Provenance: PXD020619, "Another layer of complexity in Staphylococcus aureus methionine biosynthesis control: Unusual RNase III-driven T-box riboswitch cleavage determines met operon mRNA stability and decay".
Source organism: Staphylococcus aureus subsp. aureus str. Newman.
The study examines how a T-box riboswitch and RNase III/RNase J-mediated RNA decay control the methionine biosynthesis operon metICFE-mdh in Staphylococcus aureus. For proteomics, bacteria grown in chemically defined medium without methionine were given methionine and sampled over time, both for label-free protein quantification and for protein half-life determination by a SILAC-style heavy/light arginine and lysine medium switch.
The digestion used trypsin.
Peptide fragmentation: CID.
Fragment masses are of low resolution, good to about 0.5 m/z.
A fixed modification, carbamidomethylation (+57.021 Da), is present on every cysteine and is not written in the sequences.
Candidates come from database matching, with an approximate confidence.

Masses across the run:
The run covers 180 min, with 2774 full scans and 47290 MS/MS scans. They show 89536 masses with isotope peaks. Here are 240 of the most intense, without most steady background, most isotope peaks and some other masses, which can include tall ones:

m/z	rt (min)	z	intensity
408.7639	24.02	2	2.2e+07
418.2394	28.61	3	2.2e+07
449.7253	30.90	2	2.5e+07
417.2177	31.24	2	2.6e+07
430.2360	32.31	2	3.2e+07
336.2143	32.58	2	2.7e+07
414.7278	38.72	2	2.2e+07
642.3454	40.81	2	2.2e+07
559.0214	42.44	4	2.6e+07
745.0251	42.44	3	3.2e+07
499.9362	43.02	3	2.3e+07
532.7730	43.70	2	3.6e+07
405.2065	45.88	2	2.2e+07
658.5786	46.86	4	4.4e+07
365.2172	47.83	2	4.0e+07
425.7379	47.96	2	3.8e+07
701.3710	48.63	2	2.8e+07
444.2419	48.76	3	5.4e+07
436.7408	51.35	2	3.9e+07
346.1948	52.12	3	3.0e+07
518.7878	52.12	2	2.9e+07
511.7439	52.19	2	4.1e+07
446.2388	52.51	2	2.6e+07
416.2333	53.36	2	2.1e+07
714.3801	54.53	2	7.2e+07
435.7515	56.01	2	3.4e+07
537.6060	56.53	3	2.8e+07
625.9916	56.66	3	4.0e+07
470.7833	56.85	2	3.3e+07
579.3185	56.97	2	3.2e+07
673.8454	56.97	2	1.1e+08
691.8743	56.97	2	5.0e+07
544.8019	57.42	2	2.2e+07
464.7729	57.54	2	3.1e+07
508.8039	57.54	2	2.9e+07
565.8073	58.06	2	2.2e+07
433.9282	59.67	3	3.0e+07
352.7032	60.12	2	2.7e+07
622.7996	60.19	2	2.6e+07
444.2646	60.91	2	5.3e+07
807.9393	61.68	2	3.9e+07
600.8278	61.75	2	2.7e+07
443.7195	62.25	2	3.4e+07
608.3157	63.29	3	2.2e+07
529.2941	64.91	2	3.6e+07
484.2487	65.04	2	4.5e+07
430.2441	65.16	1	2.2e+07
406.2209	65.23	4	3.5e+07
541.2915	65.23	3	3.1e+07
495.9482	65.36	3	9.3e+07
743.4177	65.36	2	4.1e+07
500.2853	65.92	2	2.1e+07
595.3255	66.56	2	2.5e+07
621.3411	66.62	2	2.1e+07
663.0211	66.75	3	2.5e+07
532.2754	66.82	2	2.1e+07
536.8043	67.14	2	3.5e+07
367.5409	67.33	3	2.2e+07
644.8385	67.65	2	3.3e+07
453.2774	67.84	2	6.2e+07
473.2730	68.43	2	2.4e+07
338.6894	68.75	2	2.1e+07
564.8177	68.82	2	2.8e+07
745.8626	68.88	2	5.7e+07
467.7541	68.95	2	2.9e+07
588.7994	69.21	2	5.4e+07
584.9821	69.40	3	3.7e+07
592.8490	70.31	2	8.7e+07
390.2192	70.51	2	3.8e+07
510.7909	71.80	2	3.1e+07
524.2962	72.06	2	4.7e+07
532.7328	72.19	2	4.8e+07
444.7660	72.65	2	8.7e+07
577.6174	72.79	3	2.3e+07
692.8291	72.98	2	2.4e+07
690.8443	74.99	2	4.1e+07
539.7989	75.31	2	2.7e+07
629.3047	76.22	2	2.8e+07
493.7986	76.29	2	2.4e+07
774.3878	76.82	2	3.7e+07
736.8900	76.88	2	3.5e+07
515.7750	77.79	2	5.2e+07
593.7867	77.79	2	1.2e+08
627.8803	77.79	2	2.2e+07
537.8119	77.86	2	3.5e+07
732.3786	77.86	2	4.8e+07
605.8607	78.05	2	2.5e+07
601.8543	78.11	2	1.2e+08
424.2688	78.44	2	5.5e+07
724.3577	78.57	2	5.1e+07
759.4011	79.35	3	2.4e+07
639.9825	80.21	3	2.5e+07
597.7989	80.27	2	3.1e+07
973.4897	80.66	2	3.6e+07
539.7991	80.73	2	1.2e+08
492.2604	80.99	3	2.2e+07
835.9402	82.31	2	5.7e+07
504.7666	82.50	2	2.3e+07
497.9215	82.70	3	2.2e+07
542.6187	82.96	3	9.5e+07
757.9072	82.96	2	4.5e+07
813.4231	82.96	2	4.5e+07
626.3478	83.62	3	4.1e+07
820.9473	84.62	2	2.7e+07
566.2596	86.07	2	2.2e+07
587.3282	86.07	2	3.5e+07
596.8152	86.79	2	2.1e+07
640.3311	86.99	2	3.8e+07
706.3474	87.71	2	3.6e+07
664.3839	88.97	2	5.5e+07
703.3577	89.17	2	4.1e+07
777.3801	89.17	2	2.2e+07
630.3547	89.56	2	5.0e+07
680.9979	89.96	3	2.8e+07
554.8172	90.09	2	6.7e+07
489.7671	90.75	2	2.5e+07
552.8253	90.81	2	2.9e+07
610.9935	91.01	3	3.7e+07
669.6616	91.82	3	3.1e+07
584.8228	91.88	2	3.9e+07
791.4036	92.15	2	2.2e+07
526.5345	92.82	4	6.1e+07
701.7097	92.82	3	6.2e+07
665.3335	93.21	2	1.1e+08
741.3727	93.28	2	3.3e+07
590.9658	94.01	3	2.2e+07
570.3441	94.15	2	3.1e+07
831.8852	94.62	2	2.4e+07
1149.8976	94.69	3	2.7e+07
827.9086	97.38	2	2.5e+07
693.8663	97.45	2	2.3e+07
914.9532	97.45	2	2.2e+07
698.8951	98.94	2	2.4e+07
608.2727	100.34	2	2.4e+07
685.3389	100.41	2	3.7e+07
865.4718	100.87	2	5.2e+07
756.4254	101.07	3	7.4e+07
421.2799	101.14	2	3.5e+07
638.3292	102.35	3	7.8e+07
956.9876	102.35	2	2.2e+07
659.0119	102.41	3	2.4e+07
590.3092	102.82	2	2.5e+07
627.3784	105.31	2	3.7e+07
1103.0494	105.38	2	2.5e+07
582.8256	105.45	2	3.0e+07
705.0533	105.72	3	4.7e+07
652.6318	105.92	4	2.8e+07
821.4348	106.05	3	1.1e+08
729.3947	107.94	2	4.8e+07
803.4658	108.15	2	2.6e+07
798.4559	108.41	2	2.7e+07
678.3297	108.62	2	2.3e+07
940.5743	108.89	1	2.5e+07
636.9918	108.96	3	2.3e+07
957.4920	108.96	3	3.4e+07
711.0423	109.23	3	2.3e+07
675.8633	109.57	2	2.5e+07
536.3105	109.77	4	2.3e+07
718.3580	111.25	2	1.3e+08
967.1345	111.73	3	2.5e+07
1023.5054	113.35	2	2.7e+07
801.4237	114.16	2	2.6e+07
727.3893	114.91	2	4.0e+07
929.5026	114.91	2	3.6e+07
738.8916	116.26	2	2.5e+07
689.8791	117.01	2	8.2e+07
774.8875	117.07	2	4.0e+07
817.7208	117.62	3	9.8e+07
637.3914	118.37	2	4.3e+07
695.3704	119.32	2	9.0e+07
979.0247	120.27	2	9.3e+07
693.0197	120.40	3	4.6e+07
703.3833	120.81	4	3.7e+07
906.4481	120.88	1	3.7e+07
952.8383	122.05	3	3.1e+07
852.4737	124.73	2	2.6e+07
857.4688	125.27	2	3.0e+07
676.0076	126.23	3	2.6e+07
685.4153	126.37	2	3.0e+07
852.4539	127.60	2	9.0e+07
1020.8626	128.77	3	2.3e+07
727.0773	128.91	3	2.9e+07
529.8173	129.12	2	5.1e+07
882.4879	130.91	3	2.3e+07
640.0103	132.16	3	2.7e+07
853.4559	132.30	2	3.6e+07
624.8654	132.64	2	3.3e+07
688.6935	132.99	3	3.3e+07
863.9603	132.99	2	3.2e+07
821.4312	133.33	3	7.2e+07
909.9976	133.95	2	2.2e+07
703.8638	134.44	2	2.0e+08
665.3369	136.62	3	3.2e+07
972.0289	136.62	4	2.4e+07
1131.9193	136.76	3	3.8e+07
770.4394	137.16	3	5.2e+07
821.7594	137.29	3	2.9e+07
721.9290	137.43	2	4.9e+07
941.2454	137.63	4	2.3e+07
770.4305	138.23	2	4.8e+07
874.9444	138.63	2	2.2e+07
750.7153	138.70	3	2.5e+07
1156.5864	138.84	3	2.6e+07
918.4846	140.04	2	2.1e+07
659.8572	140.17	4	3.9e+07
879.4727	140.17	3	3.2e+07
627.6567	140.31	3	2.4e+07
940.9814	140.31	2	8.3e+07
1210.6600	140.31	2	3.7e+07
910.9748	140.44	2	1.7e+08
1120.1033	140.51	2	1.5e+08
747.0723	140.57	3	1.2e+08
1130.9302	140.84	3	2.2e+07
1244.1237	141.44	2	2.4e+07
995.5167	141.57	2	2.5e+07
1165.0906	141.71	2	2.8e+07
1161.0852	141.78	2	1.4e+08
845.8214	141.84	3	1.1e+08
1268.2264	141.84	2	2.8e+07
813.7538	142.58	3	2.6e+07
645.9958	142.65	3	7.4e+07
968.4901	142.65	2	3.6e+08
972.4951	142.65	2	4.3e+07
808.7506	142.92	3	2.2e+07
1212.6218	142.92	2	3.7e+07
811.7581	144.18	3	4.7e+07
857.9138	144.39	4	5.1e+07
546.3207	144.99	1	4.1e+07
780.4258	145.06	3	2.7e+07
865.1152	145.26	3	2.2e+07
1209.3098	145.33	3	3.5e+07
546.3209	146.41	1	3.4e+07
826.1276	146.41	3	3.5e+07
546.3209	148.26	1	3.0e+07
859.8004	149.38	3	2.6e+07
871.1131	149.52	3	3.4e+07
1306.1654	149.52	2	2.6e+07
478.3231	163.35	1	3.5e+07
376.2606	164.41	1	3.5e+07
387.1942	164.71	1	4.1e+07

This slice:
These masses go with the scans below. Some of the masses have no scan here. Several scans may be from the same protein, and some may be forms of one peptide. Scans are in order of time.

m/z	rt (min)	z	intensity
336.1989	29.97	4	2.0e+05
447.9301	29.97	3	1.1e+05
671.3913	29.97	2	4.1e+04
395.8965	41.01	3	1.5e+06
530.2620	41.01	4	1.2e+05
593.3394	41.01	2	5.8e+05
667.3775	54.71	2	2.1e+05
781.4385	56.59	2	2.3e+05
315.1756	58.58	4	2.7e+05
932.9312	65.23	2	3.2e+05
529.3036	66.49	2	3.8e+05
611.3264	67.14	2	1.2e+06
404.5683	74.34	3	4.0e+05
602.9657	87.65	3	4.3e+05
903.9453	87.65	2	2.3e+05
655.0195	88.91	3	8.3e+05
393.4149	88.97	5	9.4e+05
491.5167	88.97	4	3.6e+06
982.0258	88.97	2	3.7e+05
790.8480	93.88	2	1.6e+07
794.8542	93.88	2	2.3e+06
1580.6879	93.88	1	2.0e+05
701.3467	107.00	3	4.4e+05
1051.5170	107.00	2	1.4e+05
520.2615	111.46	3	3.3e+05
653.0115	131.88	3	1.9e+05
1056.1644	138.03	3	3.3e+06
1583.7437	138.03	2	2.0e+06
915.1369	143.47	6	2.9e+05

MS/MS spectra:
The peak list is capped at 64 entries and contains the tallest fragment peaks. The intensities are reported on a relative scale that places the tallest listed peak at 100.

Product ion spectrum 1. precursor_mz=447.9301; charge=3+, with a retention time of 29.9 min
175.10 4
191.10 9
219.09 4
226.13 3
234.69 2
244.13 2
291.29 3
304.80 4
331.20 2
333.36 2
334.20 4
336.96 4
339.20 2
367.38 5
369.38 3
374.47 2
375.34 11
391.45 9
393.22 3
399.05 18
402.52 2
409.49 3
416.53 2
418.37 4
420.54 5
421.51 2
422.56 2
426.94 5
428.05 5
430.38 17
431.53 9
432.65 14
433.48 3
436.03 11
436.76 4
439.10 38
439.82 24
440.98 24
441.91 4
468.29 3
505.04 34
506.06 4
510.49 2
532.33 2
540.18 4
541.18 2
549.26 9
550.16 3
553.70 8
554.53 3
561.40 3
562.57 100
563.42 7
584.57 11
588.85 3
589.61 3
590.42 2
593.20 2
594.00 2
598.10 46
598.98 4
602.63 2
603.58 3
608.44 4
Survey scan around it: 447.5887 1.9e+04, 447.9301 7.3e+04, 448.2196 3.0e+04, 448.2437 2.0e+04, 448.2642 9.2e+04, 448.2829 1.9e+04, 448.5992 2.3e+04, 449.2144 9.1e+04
Possible sequences:
* FADKVTIVHRR - 0.99
Peak assignments:
- y9++, 562.57
- y10++, 598.10
- y8++, 505.04
- y7++, 440.98
- y10+++, 399.05
- y9+++, 375.34
- b10++, 584.57
- a2, 191.10
- y4-H2O, 549.26
- y6++, 391.45
- b2, 219.09
- y1, 175.10
- b3, 334.20
- y4-H2O isotope, 550.16
- b5, 561.40
- y3, 468.29
- y2, 331.20

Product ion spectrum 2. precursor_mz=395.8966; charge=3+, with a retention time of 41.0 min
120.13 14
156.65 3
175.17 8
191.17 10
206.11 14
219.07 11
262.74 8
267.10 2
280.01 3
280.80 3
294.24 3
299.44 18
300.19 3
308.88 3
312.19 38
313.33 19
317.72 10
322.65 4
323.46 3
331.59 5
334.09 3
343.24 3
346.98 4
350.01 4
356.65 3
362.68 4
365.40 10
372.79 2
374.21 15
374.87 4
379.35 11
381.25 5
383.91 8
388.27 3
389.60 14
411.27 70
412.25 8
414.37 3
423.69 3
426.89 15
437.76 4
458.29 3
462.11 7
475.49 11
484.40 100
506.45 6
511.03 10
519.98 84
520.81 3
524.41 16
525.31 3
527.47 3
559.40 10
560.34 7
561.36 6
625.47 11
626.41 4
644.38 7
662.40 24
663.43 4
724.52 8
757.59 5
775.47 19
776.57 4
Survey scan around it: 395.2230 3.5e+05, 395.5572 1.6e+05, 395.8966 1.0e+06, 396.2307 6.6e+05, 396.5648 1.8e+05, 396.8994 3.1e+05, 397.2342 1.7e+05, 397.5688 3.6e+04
Compared with scan 1, the neutral mass is about 156.10 Da lighter. Shared peaks include scan 1's b2, b3 and y1. Moved by the same mass, divided by the ion's charge: scan 1's y3 to 312.19 (y2 here), y8++ to 426.89 (y7++ here), y9++ to 484.40 (y8++ here), y10++ to 519.98 (y9++ here).
Possible sequences:
* FADKVTIVHR - 0.99
Peak assignments:
- y8++, 484.40
- y9++, 519.98
- y3, 411.27
- y2, 312.19
- b6, 662.40
- b7, 775.47
- y4, 524.41
- y7++, 426.89
- y3++, 206.11
- F immonium, 120.13
- b2, 219.07
- b7-H2O++, 379.35
- y8-H2O++, 475.49
- y5, 625.47
- a2, 191.17
- y9-H2O++, 511.03
- y6, 724.52
- y1, 175.17
- y3 isotope, 412.25
- b6-H2O, 644.38
- b7 isotope, 776.57
- b6 isotope, 663.43
- y5 isotope, 626.41
- b8++, 437.76
- y4 isotope, 525.31
- y2-H2O, 294.24
- b3, 334.09
- b7++, 388.27

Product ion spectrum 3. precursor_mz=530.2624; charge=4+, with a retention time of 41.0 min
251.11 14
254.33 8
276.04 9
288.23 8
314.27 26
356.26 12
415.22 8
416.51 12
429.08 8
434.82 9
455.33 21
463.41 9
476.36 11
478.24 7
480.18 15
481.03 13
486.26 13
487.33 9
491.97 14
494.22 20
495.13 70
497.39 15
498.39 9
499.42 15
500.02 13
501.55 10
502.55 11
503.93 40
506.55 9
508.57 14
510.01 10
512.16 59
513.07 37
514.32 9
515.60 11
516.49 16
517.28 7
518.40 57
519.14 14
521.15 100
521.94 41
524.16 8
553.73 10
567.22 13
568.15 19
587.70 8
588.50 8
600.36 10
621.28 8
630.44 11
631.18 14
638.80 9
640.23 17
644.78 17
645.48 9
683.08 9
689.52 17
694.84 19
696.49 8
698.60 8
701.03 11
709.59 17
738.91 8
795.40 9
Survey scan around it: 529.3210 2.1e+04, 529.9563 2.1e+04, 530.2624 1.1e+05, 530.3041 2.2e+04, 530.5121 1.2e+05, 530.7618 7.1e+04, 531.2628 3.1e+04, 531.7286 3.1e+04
Possible sequences: unknown

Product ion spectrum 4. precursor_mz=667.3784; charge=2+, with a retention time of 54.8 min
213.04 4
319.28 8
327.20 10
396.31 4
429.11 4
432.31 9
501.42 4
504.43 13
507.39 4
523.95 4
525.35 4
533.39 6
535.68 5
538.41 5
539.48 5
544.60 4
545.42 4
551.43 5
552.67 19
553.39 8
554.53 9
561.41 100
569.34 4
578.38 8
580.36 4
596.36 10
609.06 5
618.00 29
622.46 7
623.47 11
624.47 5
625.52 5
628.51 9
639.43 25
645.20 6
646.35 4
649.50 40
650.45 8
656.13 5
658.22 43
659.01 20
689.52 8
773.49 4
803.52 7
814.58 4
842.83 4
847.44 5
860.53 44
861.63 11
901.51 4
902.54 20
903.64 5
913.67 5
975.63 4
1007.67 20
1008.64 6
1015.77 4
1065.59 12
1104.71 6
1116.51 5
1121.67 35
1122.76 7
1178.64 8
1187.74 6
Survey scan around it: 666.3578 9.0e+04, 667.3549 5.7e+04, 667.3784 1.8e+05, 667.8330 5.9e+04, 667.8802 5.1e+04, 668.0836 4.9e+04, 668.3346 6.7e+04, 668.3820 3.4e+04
Possible sequences:
* VINFGNKELTAK - 0.99
Peak assignments:
- y5, 561.41
- y8, 860.53
- prec-H2O++, 658.22
- y10, 1121.67
- y11++, 618.00
- b8, 902.54
- y9, 1007.67
- y9++, 504.43
- y8 isotope, 861.63
- b3, 327.20
- y4, 432.31
- y3, 319.28
- y6, 689.52
- y7, 803.52
- y10 isotope, 1122.76
- b11, 1187.74
- y10-NH3, 1104.71
- y9 isotope, 1008.64
- b8 isotope, 903.64
- b7, 773.49
- b9, 1015.77

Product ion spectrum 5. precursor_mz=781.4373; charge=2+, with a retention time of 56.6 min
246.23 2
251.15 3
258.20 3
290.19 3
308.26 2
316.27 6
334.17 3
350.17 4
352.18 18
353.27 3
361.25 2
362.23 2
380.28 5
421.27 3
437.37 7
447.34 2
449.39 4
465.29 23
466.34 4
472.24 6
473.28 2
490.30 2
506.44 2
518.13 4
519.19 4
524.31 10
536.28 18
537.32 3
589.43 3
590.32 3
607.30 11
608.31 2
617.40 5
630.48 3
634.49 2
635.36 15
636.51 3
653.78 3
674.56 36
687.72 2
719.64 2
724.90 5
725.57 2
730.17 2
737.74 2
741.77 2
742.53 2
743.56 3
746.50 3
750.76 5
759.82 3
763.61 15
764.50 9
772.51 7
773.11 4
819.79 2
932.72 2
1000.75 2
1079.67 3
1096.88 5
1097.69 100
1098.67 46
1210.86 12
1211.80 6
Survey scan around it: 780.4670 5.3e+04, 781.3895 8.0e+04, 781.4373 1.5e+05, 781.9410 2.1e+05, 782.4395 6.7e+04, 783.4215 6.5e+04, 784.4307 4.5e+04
Possible sequences: not identified

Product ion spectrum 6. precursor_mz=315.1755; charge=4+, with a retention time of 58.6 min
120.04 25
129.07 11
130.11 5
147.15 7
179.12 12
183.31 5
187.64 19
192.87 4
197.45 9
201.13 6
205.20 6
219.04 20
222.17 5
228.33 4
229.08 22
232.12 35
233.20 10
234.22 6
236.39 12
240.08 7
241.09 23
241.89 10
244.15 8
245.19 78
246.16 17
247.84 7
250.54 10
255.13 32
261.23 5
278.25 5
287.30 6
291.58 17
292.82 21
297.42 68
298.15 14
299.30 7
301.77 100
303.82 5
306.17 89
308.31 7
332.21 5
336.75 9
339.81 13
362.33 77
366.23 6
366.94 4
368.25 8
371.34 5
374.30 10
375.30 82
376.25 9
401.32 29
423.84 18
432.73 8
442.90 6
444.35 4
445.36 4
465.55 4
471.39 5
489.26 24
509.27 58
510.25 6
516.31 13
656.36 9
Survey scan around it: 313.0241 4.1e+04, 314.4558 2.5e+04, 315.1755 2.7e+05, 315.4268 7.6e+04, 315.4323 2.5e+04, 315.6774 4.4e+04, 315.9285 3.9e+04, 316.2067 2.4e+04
Possible sequences:
* QLEVLVSDQAR - 0.85
Peak assignments:
- y4++, 245.19
- y9++, 509.27
- y4, 489.26
- y2-NH3, 229.08
- y3++, 187.64
- y3, 374.30
- b3, 371.34
- y8++, 444.35

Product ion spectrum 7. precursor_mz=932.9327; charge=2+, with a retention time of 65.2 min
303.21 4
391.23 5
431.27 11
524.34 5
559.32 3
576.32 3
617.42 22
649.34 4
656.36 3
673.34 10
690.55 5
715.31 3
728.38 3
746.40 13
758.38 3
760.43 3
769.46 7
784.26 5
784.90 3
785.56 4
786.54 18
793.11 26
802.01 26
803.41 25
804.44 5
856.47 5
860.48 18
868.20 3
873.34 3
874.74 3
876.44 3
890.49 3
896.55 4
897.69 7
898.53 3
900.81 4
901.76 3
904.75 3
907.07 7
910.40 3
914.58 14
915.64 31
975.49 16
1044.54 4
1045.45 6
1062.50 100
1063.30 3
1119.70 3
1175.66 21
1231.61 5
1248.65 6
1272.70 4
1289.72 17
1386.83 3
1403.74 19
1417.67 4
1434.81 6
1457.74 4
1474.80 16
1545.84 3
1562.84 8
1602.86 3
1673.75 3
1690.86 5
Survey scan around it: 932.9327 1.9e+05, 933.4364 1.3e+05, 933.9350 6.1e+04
Possible sequences:
* YVQANNISDNEWQQR - 0.99
Peak assignments:
- y8, 1062.50
- y13-H2O++, 793.11
- y13++, 802.01
- b7, 803.41
- y4, 617.42
- y9, 1175.66
- y11, 1403.74
- y6, 860.48
- b7-NH3, 786.54
- y10, 1289.72
- y12, 1474.80
- y7, 975.49
- y5, 746.40
- y3, 431.27
- b6-NH3, 673.34
- b13, 1562.84
- b12, 1434.81
- b11, 1248.65
- y8-NH3, 1045.45
- b11-NH3, 1231.61
- b7 isotope, 804.44
- b3, 391.23
- b6, 690.55
- b14, 1690.86
- b12-NH3, 1417.67
- y8-H2O, 1044.54
- y2, 303.21
- y12-NH3, 1457.74
- b7-H2O, 785.56
- y10-NH3, 1272.70
- b8, 890.49
- b10, 1119.70
- b14-NH3, 1673.75
- y13, 1602.86
- b5, 576.32
- b13-NH3, 1545.84
- b5-NH3, 559.32
- y5-H2O, 728.38

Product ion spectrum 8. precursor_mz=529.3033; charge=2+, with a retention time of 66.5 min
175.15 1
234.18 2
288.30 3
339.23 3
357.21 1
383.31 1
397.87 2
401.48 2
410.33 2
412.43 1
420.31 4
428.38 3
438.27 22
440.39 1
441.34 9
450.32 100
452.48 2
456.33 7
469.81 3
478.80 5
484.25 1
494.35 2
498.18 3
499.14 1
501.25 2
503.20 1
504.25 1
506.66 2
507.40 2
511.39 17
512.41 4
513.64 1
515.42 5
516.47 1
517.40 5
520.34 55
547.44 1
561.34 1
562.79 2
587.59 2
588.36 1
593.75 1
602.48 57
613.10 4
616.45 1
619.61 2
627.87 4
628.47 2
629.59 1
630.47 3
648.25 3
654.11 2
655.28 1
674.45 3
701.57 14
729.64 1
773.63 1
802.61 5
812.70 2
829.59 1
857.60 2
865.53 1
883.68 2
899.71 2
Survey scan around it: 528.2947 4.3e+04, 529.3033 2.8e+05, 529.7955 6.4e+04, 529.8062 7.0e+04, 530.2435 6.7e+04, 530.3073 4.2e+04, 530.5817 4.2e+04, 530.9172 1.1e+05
Possible sequences:
* TGPTVSNLLR - 0.99
Peak assignments:
- y8++, 450.32
- y5, 602.48
- prec-H2O++, 520.34
- b5-H2O, 438.27
- y6, 701.57
- y8-H2O++, 441.34
- b5, 456.33
- y4, 515.42
- y7, 802.61
- y9++, 478.80
- b4-H2O, 339.23
- y2, 288.30
- a5, 428.38
- y8, 899.71
- y3, 401.48
- y4 isotope, 516.47

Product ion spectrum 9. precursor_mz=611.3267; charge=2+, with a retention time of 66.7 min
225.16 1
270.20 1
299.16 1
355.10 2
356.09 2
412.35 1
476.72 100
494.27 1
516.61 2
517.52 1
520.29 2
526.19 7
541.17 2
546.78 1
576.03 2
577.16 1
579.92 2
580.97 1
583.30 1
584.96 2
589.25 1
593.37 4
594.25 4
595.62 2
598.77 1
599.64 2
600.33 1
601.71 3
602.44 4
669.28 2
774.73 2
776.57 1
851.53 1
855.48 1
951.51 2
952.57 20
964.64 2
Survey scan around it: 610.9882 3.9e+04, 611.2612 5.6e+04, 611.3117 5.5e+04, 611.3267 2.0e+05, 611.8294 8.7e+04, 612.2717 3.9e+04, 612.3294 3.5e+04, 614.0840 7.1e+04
Possible sequences:
* IGVPGEQELGGR(+10.01) - 0.70
* LGVPGEQELGGR(+10.01) - 0.25
These differ only by I and L, which have the same mass.
Peak assignments, assuming the first:
- y9++, 476.72
- y9, 952.57
- y10++, 526.19
- prec-H2O++, 602.44
- y6, 669.28

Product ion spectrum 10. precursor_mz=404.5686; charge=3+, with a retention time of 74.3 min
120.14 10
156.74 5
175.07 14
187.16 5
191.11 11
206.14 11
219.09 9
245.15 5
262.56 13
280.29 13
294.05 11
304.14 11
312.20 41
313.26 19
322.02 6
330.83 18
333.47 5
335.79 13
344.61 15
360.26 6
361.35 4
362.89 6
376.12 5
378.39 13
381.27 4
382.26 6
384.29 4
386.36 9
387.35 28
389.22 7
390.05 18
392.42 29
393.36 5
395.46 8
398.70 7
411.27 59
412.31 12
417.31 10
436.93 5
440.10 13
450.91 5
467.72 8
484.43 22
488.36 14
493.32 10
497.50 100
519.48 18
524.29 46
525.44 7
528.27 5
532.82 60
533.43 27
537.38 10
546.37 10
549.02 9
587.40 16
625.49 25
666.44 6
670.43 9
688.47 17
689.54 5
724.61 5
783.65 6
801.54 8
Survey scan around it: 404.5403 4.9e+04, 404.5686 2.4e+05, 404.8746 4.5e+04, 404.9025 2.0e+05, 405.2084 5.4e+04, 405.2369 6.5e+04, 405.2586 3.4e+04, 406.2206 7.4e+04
Possible sequences:
* (+26.02)-FADKVTIVHR - 0.45
Peak assignments:
- y3, 411.27
- y4, 524.29
- y2, 312.20
- b7-H2O++, 392.42
- y5, 625.49
- y8++, 484.43
- b9++, 519.48
- b6, 688.47
- b5, 587.40
- b6++, 344.61
- y1, 175.07
- b4, 488.36
- b6-H2O++, 335.79
- y3 isotope, 412.31
- y3++, 206.14
- F immonium, 120.14
- b6-H2O, 670.43
- b7, 801.54
- y4 isotope, 525.44
- y6++, 362.89
- b3, 360.26
- y6, 724.61
- b2, 245.15
- b8++, 450.91
- y2++, 156.74
- b6 isotope, 689.54

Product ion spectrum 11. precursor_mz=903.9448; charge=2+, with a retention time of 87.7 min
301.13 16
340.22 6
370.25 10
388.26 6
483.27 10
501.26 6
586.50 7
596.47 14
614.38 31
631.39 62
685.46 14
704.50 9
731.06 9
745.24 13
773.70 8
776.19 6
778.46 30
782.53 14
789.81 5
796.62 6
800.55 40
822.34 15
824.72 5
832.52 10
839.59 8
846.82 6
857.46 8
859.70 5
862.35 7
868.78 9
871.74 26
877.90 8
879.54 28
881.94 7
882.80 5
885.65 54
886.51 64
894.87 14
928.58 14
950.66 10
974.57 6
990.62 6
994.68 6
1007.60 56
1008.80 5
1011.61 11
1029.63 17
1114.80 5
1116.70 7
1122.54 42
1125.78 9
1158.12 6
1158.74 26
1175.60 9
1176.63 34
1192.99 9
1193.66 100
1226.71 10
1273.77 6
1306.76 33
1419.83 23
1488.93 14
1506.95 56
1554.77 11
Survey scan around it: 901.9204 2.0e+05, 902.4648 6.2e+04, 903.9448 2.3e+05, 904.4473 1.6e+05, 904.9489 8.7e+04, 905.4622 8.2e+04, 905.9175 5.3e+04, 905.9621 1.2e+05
Possible sequences:
* YHSLIADGATFPNCLK - 0.99
Peak assignments:
- y11, 1193.66
- y5, 631.39
- y9, 1007.60
- y14, 1506.95
- y10, 1122.54
- b7, 800.55
- b11, 1176.63
- y12, 1306.76
- b5, 614.38
- y6, 778.46
- y7, 879.54
- b11-H2O, 1158.74
- y13, 1419.83
- b10, 1029.63
- b2, 301.13
- b7-H2O, 782.53
- b5-H2O, 596.47
- b6, 685.46
- prec-H2O++, 894.87
- y14-H2O, 1488.93
- b9, 928.58
- b10-H2O, 1011.61
- b3-H2O, 370.25
- y8, 950.66
- b4-H2O, 483.27
- y11-H2O, 1175.60
- b8, 857.46
- b8-H2O, 839.59
- a5, 586.50
- b3, 388.26
- b12, 1273.77
- b4, 501.26
- y9-NH3, 990.62
- y9 isotope, 1008.80

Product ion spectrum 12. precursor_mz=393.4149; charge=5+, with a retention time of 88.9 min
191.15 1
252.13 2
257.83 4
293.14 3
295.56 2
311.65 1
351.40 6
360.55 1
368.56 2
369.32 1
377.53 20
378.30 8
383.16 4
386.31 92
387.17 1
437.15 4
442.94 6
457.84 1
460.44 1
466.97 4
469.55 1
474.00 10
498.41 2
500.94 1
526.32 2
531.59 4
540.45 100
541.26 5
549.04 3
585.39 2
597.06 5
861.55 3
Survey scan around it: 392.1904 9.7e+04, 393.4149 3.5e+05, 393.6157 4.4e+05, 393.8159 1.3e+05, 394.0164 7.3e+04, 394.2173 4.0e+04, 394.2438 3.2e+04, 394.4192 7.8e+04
Possible sequences:
* AFKNDKIDFIWSHTLK - 0.90
Peak assignments:
- b9++, 540.45
- y6++, 386.31
- y7++, 442.94
- b10++, 597.06
- y9+++, 383.16
- b8++, 466.97
- y5++, 293.14

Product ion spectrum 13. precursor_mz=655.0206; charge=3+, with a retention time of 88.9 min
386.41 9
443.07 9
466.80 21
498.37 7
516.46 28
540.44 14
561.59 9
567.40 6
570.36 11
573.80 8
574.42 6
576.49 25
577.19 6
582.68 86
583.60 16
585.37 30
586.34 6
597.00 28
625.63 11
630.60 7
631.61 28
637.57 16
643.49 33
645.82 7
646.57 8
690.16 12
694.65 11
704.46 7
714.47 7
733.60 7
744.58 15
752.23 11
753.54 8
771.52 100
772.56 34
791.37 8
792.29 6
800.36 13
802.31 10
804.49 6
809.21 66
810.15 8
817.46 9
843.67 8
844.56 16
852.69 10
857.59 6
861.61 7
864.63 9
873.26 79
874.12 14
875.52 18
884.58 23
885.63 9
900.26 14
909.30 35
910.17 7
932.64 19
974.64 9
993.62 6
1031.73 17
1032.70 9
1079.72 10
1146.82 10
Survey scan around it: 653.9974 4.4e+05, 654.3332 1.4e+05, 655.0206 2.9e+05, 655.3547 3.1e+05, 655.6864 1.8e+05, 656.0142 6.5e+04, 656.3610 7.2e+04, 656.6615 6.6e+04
The same neutral mass as scan 12, at another charge and at about the same time. The peaks in common include that scan's b8++, b9++, b10++, y6++ and y7++.
Possible sequences:
* AFKNDKIDFIWSHTLK - 0.99
Peak assignments:
- y6, 771.52
- y14+++, 582.68
- y14++, 873.26
- y13++, 809.21
- b15++, 909.30
- y6 isotope, 772.56
- y5, 585.37
- b10++, 597.00
- y8++, 516.46
- b5 or y14-H2O+++, 576.49
- y7, 884.58
- b8++, 466.80
- b8, 932.64
- y8, 1031.73
- b9++, 540.44
- b15-H2O++, 900.26
- b11++, 690.16
- y12++, 752.23
- y11++, 694.65
- b9, 1079.72
- b14++, 852.69
- y9, 1146.82
- b13++, 802.31
- y7 isotope, 885.63
- y7++, 443.07
- y8 isotope, 1032.70
- b7, 817.46
- y6++, 386.41
- b14-H2O++, 843.67
- y6-H2O, 753.54
- y9++, 573.80
- b6, 704.46
- b12++, 733.60
- y10++, 630.60
- y4, 498.37
- y5 isotope, 586.34
- y5-H2O, 567.40

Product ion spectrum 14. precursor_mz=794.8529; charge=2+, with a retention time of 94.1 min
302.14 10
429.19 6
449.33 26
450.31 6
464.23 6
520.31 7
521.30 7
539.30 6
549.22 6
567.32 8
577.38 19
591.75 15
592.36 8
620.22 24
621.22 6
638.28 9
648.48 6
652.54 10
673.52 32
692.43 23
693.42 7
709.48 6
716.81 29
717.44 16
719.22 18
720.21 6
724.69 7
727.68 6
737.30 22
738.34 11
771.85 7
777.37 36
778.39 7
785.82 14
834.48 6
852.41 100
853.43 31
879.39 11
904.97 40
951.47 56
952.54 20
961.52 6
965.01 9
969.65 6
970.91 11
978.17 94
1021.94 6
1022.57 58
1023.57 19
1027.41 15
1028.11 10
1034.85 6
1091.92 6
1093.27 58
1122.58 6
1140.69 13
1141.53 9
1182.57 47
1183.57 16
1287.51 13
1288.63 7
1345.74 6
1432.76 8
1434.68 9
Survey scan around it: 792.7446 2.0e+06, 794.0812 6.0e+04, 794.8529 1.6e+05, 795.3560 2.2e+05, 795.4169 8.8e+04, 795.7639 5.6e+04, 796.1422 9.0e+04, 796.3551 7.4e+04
Possible sequences:
* GVSYCAVCDGAFFK(+8.01) - 0.99
Peak assignments:
- y7, 852.41
- y9, 1022.57
- y8, 951.47
- y10, 1182.57
- y11++, 673.52
- y7 isotope, 853.43
- y12++, 716.81
- y3, 449.33
- b6-H2O, 620.22
- y6, 692.43
- b7, 737.30
- y8 isotope, 952.54
- y5, 577.38
- y9 isotope, 1023.57
- y10 isotope, 1183.57
- y10++, 591.75
- prec-H2O++, 785.82
- b12, 1287.51
- b7 isotope, 738.34
- b8-H2O, 879.39
- y2, 302.14
- b6, 638.28
- b13, 1434.68
- b5, 567.32
- y12, 1432.76
- y4, 520.31
- b12 isotope, 1288.63
- y6 isotope, 693.42
- b11-H2O, 1122.58
- y3 isotope, 450.31
- y11, 1345.74
- b6-H2O isotope, 621.22
- a5, 539.30
- y7-H2O, 834.48
- b5-H2O, 549.22

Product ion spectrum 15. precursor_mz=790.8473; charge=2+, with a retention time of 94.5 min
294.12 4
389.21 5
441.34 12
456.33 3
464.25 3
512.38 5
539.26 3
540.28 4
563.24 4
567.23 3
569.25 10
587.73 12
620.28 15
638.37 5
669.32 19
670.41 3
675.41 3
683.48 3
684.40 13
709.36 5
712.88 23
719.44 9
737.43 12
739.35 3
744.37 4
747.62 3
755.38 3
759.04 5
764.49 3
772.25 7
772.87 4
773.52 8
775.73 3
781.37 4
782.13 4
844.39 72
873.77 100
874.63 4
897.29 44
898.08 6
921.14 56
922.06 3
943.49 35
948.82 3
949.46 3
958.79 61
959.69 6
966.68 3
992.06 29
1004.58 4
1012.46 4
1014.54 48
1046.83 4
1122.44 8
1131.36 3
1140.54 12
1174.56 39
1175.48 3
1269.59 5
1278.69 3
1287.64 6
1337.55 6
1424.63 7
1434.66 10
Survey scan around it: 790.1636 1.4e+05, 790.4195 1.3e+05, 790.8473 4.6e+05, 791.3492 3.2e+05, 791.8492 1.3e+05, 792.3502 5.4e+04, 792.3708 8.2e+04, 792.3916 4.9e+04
Relative to scan 14, this peptide measures about 8.01 Da lighter. Shared peaks include that scan's b5, b6, b7, b12 and b13. Shifted by that mass: scan 14's y2 to 294.12, y3 to 441.34, y4 to 512.38, y5 to 569.25, y6 to 684.40.
Possible sequences:
* GVSYCAVCDGAFFK - 0.99
Peak assignments:
- y7, 844.39
- y9, 1014.54
- b8, 897.29
- y10, 1174.56
- y8, 943.49
- y12++, 712.88
- y11++, 669.32
- b6-H2O, 620.28
- y6, 684.40
- y10++, 587.73
- y3, 441.34
- b11, 1140.54
- b7, 737.43
- y5, 569.25
- b13, 1434.66
- b7-H2O, 719.44
- b11-H2O, 1122.44
- y12, 1424.63
- y11, 1337.55
- b12, 1287.64
- b6, 638.37
- y4, 512.38
- a7, 709.36
- b12-H2O, 1269.59
- b4-H2O, 389.21
- y2, 294.12
- b9, 1012.46
- a5, 539.26
- b5, 567.23
- y10 isotope, 1175.48

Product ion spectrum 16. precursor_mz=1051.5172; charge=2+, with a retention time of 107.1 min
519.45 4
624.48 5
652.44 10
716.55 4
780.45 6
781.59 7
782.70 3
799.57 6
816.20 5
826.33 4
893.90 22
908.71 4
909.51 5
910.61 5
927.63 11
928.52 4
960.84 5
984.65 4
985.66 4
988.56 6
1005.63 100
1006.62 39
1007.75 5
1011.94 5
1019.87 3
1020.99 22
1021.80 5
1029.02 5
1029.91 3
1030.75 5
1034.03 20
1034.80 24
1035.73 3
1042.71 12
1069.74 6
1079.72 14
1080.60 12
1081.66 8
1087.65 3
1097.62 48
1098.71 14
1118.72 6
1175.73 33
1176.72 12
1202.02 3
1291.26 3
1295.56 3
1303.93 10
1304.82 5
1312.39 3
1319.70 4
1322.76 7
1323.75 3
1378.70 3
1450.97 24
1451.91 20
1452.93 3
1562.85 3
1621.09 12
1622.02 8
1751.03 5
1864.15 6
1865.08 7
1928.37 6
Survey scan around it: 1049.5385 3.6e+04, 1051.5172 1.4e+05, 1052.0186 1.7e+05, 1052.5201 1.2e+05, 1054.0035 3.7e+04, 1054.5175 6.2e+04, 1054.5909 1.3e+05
Possible sequences:
* HTNEGIFQGLPQNFNVMR - 0.99
Peak assignments:
- y8, 1005.63
- b10, 1097.62
- y8 isotope, 1006.62
- y10, 1175.73
- y12, 1450.97
- y12 isotope, 1451.91
- b10 isotope, 1098.71
- b10-H2O, 1079.72
- y14, 1621.09
- prec-H2O++, 1042.71
- b8, 927.63
- b6, 652.44
- y11, 1303.93
- y14 isotope, 1622.02
- y16 isotope, 1865.08
- b7-H2O, 781.59
- b12, 1322.76
- y6, 780.45
- a10, 1069.74
- y9, 1118.72
- y8-NH3, 988.56
- y16, 1864.15
- b7, 799.57
- a6, 624.48
- b8-H2O, 909.51
- b9, 984.65
- y4, 519.45
- y7, 908.71
- b8 isotope, 928.52
- b12 isotope, 1323.75

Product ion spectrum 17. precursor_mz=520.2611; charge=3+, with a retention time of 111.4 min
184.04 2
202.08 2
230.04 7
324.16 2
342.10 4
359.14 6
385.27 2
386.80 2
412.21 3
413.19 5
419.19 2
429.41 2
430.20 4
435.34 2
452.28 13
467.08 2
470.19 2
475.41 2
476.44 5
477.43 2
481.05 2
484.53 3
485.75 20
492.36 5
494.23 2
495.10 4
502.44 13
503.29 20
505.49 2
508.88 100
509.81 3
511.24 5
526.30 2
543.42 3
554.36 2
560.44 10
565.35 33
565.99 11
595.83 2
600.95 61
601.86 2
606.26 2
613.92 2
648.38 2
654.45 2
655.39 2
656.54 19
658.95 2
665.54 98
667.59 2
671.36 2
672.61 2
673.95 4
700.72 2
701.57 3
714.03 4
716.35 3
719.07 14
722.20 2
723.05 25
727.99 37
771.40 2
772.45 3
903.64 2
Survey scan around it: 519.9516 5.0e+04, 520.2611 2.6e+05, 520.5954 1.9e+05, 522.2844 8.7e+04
Possible sequences:
* NDEAIIMAFEHIR - 0.99
Peak assignments:
- y8++, 508.88
- y11++, 665.54
- y10++, 600.95
- y9++, 565.35
- y12++, 723.05
- b9++, 503.29
- b6 or y11-H2O++, 656.54
- y7++, 452.28
- b2, 230.04
- b3, 359.14
- b4-NH3, 413.19
- b4, 430.20
- b4-H2O, 412.21
- y6, 772.45
- y5, 701.57
- b5, 543.42
- y6++, 386.80
- y4, 554.36
- y7, 903.64

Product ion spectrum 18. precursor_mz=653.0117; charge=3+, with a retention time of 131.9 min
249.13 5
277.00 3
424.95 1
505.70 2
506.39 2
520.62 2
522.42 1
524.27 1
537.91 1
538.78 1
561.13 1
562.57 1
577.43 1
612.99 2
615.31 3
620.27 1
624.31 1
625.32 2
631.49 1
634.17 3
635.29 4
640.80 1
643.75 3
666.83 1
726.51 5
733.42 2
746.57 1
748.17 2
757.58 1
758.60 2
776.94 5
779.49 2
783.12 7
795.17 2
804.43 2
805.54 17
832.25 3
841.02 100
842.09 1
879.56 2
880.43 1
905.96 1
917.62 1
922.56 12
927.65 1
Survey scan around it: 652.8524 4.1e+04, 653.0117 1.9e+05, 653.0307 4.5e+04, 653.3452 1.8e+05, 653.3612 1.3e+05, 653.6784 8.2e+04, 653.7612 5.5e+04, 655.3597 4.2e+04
Possible sequences:
* IYAGGYAGEILNDLGFKR - 0.99
Peak assignments:
- y16++, 841.02
- y15++, 805.54
- y17++, 922.56
- a2, 249.13
- y14++, 776.94
- b2, 277.00

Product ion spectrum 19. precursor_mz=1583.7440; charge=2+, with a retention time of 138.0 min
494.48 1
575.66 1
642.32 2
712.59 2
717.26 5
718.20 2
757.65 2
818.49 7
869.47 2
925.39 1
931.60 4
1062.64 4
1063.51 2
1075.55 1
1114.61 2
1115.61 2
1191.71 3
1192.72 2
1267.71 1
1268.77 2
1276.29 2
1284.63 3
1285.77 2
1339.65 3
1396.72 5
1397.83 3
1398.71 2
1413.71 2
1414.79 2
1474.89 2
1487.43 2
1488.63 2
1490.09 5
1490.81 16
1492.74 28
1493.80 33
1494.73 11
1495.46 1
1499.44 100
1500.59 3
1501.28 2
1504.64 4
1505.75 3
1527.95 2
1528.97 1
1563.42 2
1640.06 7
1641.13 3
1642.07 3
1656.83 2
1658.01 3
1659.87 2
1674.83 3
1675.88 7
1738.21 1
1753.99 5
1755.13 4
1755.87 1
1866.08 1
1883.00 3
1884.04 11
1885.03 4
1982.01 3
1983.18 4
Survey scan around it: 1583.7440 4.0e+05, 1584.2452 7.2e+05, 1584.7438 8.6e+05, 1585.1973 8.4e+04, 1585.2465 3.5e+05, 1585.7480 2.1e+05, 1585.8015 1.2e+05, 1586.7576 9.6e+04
Possible sequences:
* GIPGGQMANTEEVENFPGFEMITGPDLSTK - 0.90
Peak assignments:
- y14, 1492.74
- y8, 818.49
- b14-NH3, 1396.72
- y10, 1062.64
- y9, 931.60
- y18 isotope, 1983.18
- b16, 1674.83
- b13, 1284.63
- y17, 1883.00
- y18, 1982.01
- y11, 1191.71
- b14-NH3 isotope, 1397.83
- y14-H2O, 1474.89
- b13 isotope, 1285.77
- y10 isotope, 1063.51
- b15, 1527.95
- b14, 1413.71
- b16-H2O, 1656.83
- b14 isotope, 1414.79
- y11 isotope, 1192.72
- b15 isotope, 1528.97

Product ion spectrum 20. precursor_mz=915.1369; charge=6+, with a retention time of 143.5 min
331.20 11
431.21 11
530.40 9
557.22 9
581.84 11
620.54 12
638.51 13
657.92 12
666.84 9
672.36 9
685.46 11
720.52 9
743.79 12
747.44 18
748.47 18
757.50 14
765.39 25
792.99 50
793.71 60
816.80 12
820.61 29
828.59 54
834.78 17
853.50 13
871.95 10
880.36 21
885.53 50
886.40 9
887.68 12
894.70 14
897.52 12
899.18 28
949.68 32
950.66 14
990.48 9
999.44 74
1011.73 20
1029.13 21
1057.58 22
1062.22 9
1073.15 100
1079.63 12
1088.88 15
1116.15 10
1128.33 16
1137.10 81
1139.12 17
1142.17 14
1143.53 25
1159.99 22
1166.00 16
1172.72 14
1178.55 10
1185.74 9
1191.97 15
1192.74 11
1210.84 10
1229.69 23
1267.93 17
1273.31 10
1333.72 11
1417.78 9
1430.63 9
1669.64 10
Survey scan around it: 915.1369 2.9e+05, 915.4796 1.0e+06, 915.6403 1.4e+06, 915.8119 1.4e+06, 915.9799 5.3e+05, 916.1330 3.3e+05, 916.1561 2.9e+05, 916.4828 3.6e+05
Possible sequences: no peptide assigned

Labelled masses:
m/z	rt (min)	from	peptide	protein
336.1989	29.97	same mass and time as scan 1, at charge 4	FADKVTIVHRR	trxB
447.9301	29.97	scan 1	FADKVTIVHRR	trxB
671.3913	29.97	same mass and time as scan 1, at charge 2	FADKVTIVHRR	trxB
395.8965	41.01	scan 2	FADKVTIVHR	trxB
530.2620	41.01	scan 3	unassigned	-
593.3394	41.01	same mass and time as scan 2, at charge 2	FADKVTIVHR	trxB
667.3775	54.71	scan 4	VINFGNKELTAK	trxB
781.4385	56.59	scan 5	unassigned	-
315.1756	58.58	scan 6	QLEVLVSDQAR	-
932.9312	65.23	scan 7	YVQANNISDNEWQQR	trhO
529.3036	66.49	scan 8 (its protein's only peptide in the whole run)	TGPTVSNLLR	MarR family regulatory protein (A0A0H3K662) (rests on one peptide)
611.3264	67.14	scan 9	IGVPGEQELGGR(+10.01) (I or L uncertain)	trxB
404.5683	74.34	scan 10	(+26.02)-FADKVTIVHR (only a guess)	trxB, if the peptide is right
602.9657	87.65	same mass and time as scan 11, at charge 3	YHSLIADGATFPNCLK	pabA
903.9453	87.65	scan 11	YHSLIADGATFPNCLK	pabA
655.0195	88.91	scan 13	AFKNDKIDFIWSHTLK	trxB
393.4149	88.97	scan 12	AFKNDKIDFIWSHTLK	trxB
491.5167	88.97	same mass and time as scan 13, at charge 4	AFKNDKIDFIWSHTLK	trxB
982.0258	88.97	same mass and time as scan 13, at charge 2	AFKNDKIDFIWSHTLK	trxB
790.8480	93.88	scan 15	GVSYCAVCDGAFFK	trxB
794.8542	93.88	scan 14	GVSYCAVCDGAFFK(+8.01)	trxB
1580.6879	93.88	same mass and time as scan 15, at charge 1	GVSYCAVCDGAFFK	trxB
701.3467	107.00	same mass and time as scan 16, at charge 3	HTNEGIFQGLPQNFNVMR	pabA
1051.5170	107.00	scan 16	HTNEGIFQGLPQNFNVMR	pabA
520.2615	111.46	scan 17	NDEAIIMAFEHIR	pabA
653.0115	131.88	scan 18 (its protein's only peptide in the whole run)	IYAGGYAGEILNDLGFKR	sirA (rests on one peptide)
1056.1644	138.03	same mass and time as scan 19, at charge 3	GIPGGQMANTEEVENFPGFEMITGPDLSTK	trxB
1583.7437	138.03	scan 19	GIPGGQMANTEEVENFPGFEMITGPDLSTK	trxB
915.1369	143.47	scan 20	unassigned	-

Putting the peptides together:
- Scans 1, 2, 4, 9, 12, 13, 14, 15 and 19: 7 peptides of Thioredoxin reductase (trxB, P66010). These scans cover residues 37-66, 94-105, 118-143, 166-176 and 189-204 of its 311 residues. Scan 10 may belong here too.
- Scans 11, 16 and 17: 3 peptides of Para-aminobenzoate synthase component II (pabA, A0A0H3K6Q7). These scans cover residues 110-143 and 148-160 of its 197 residues.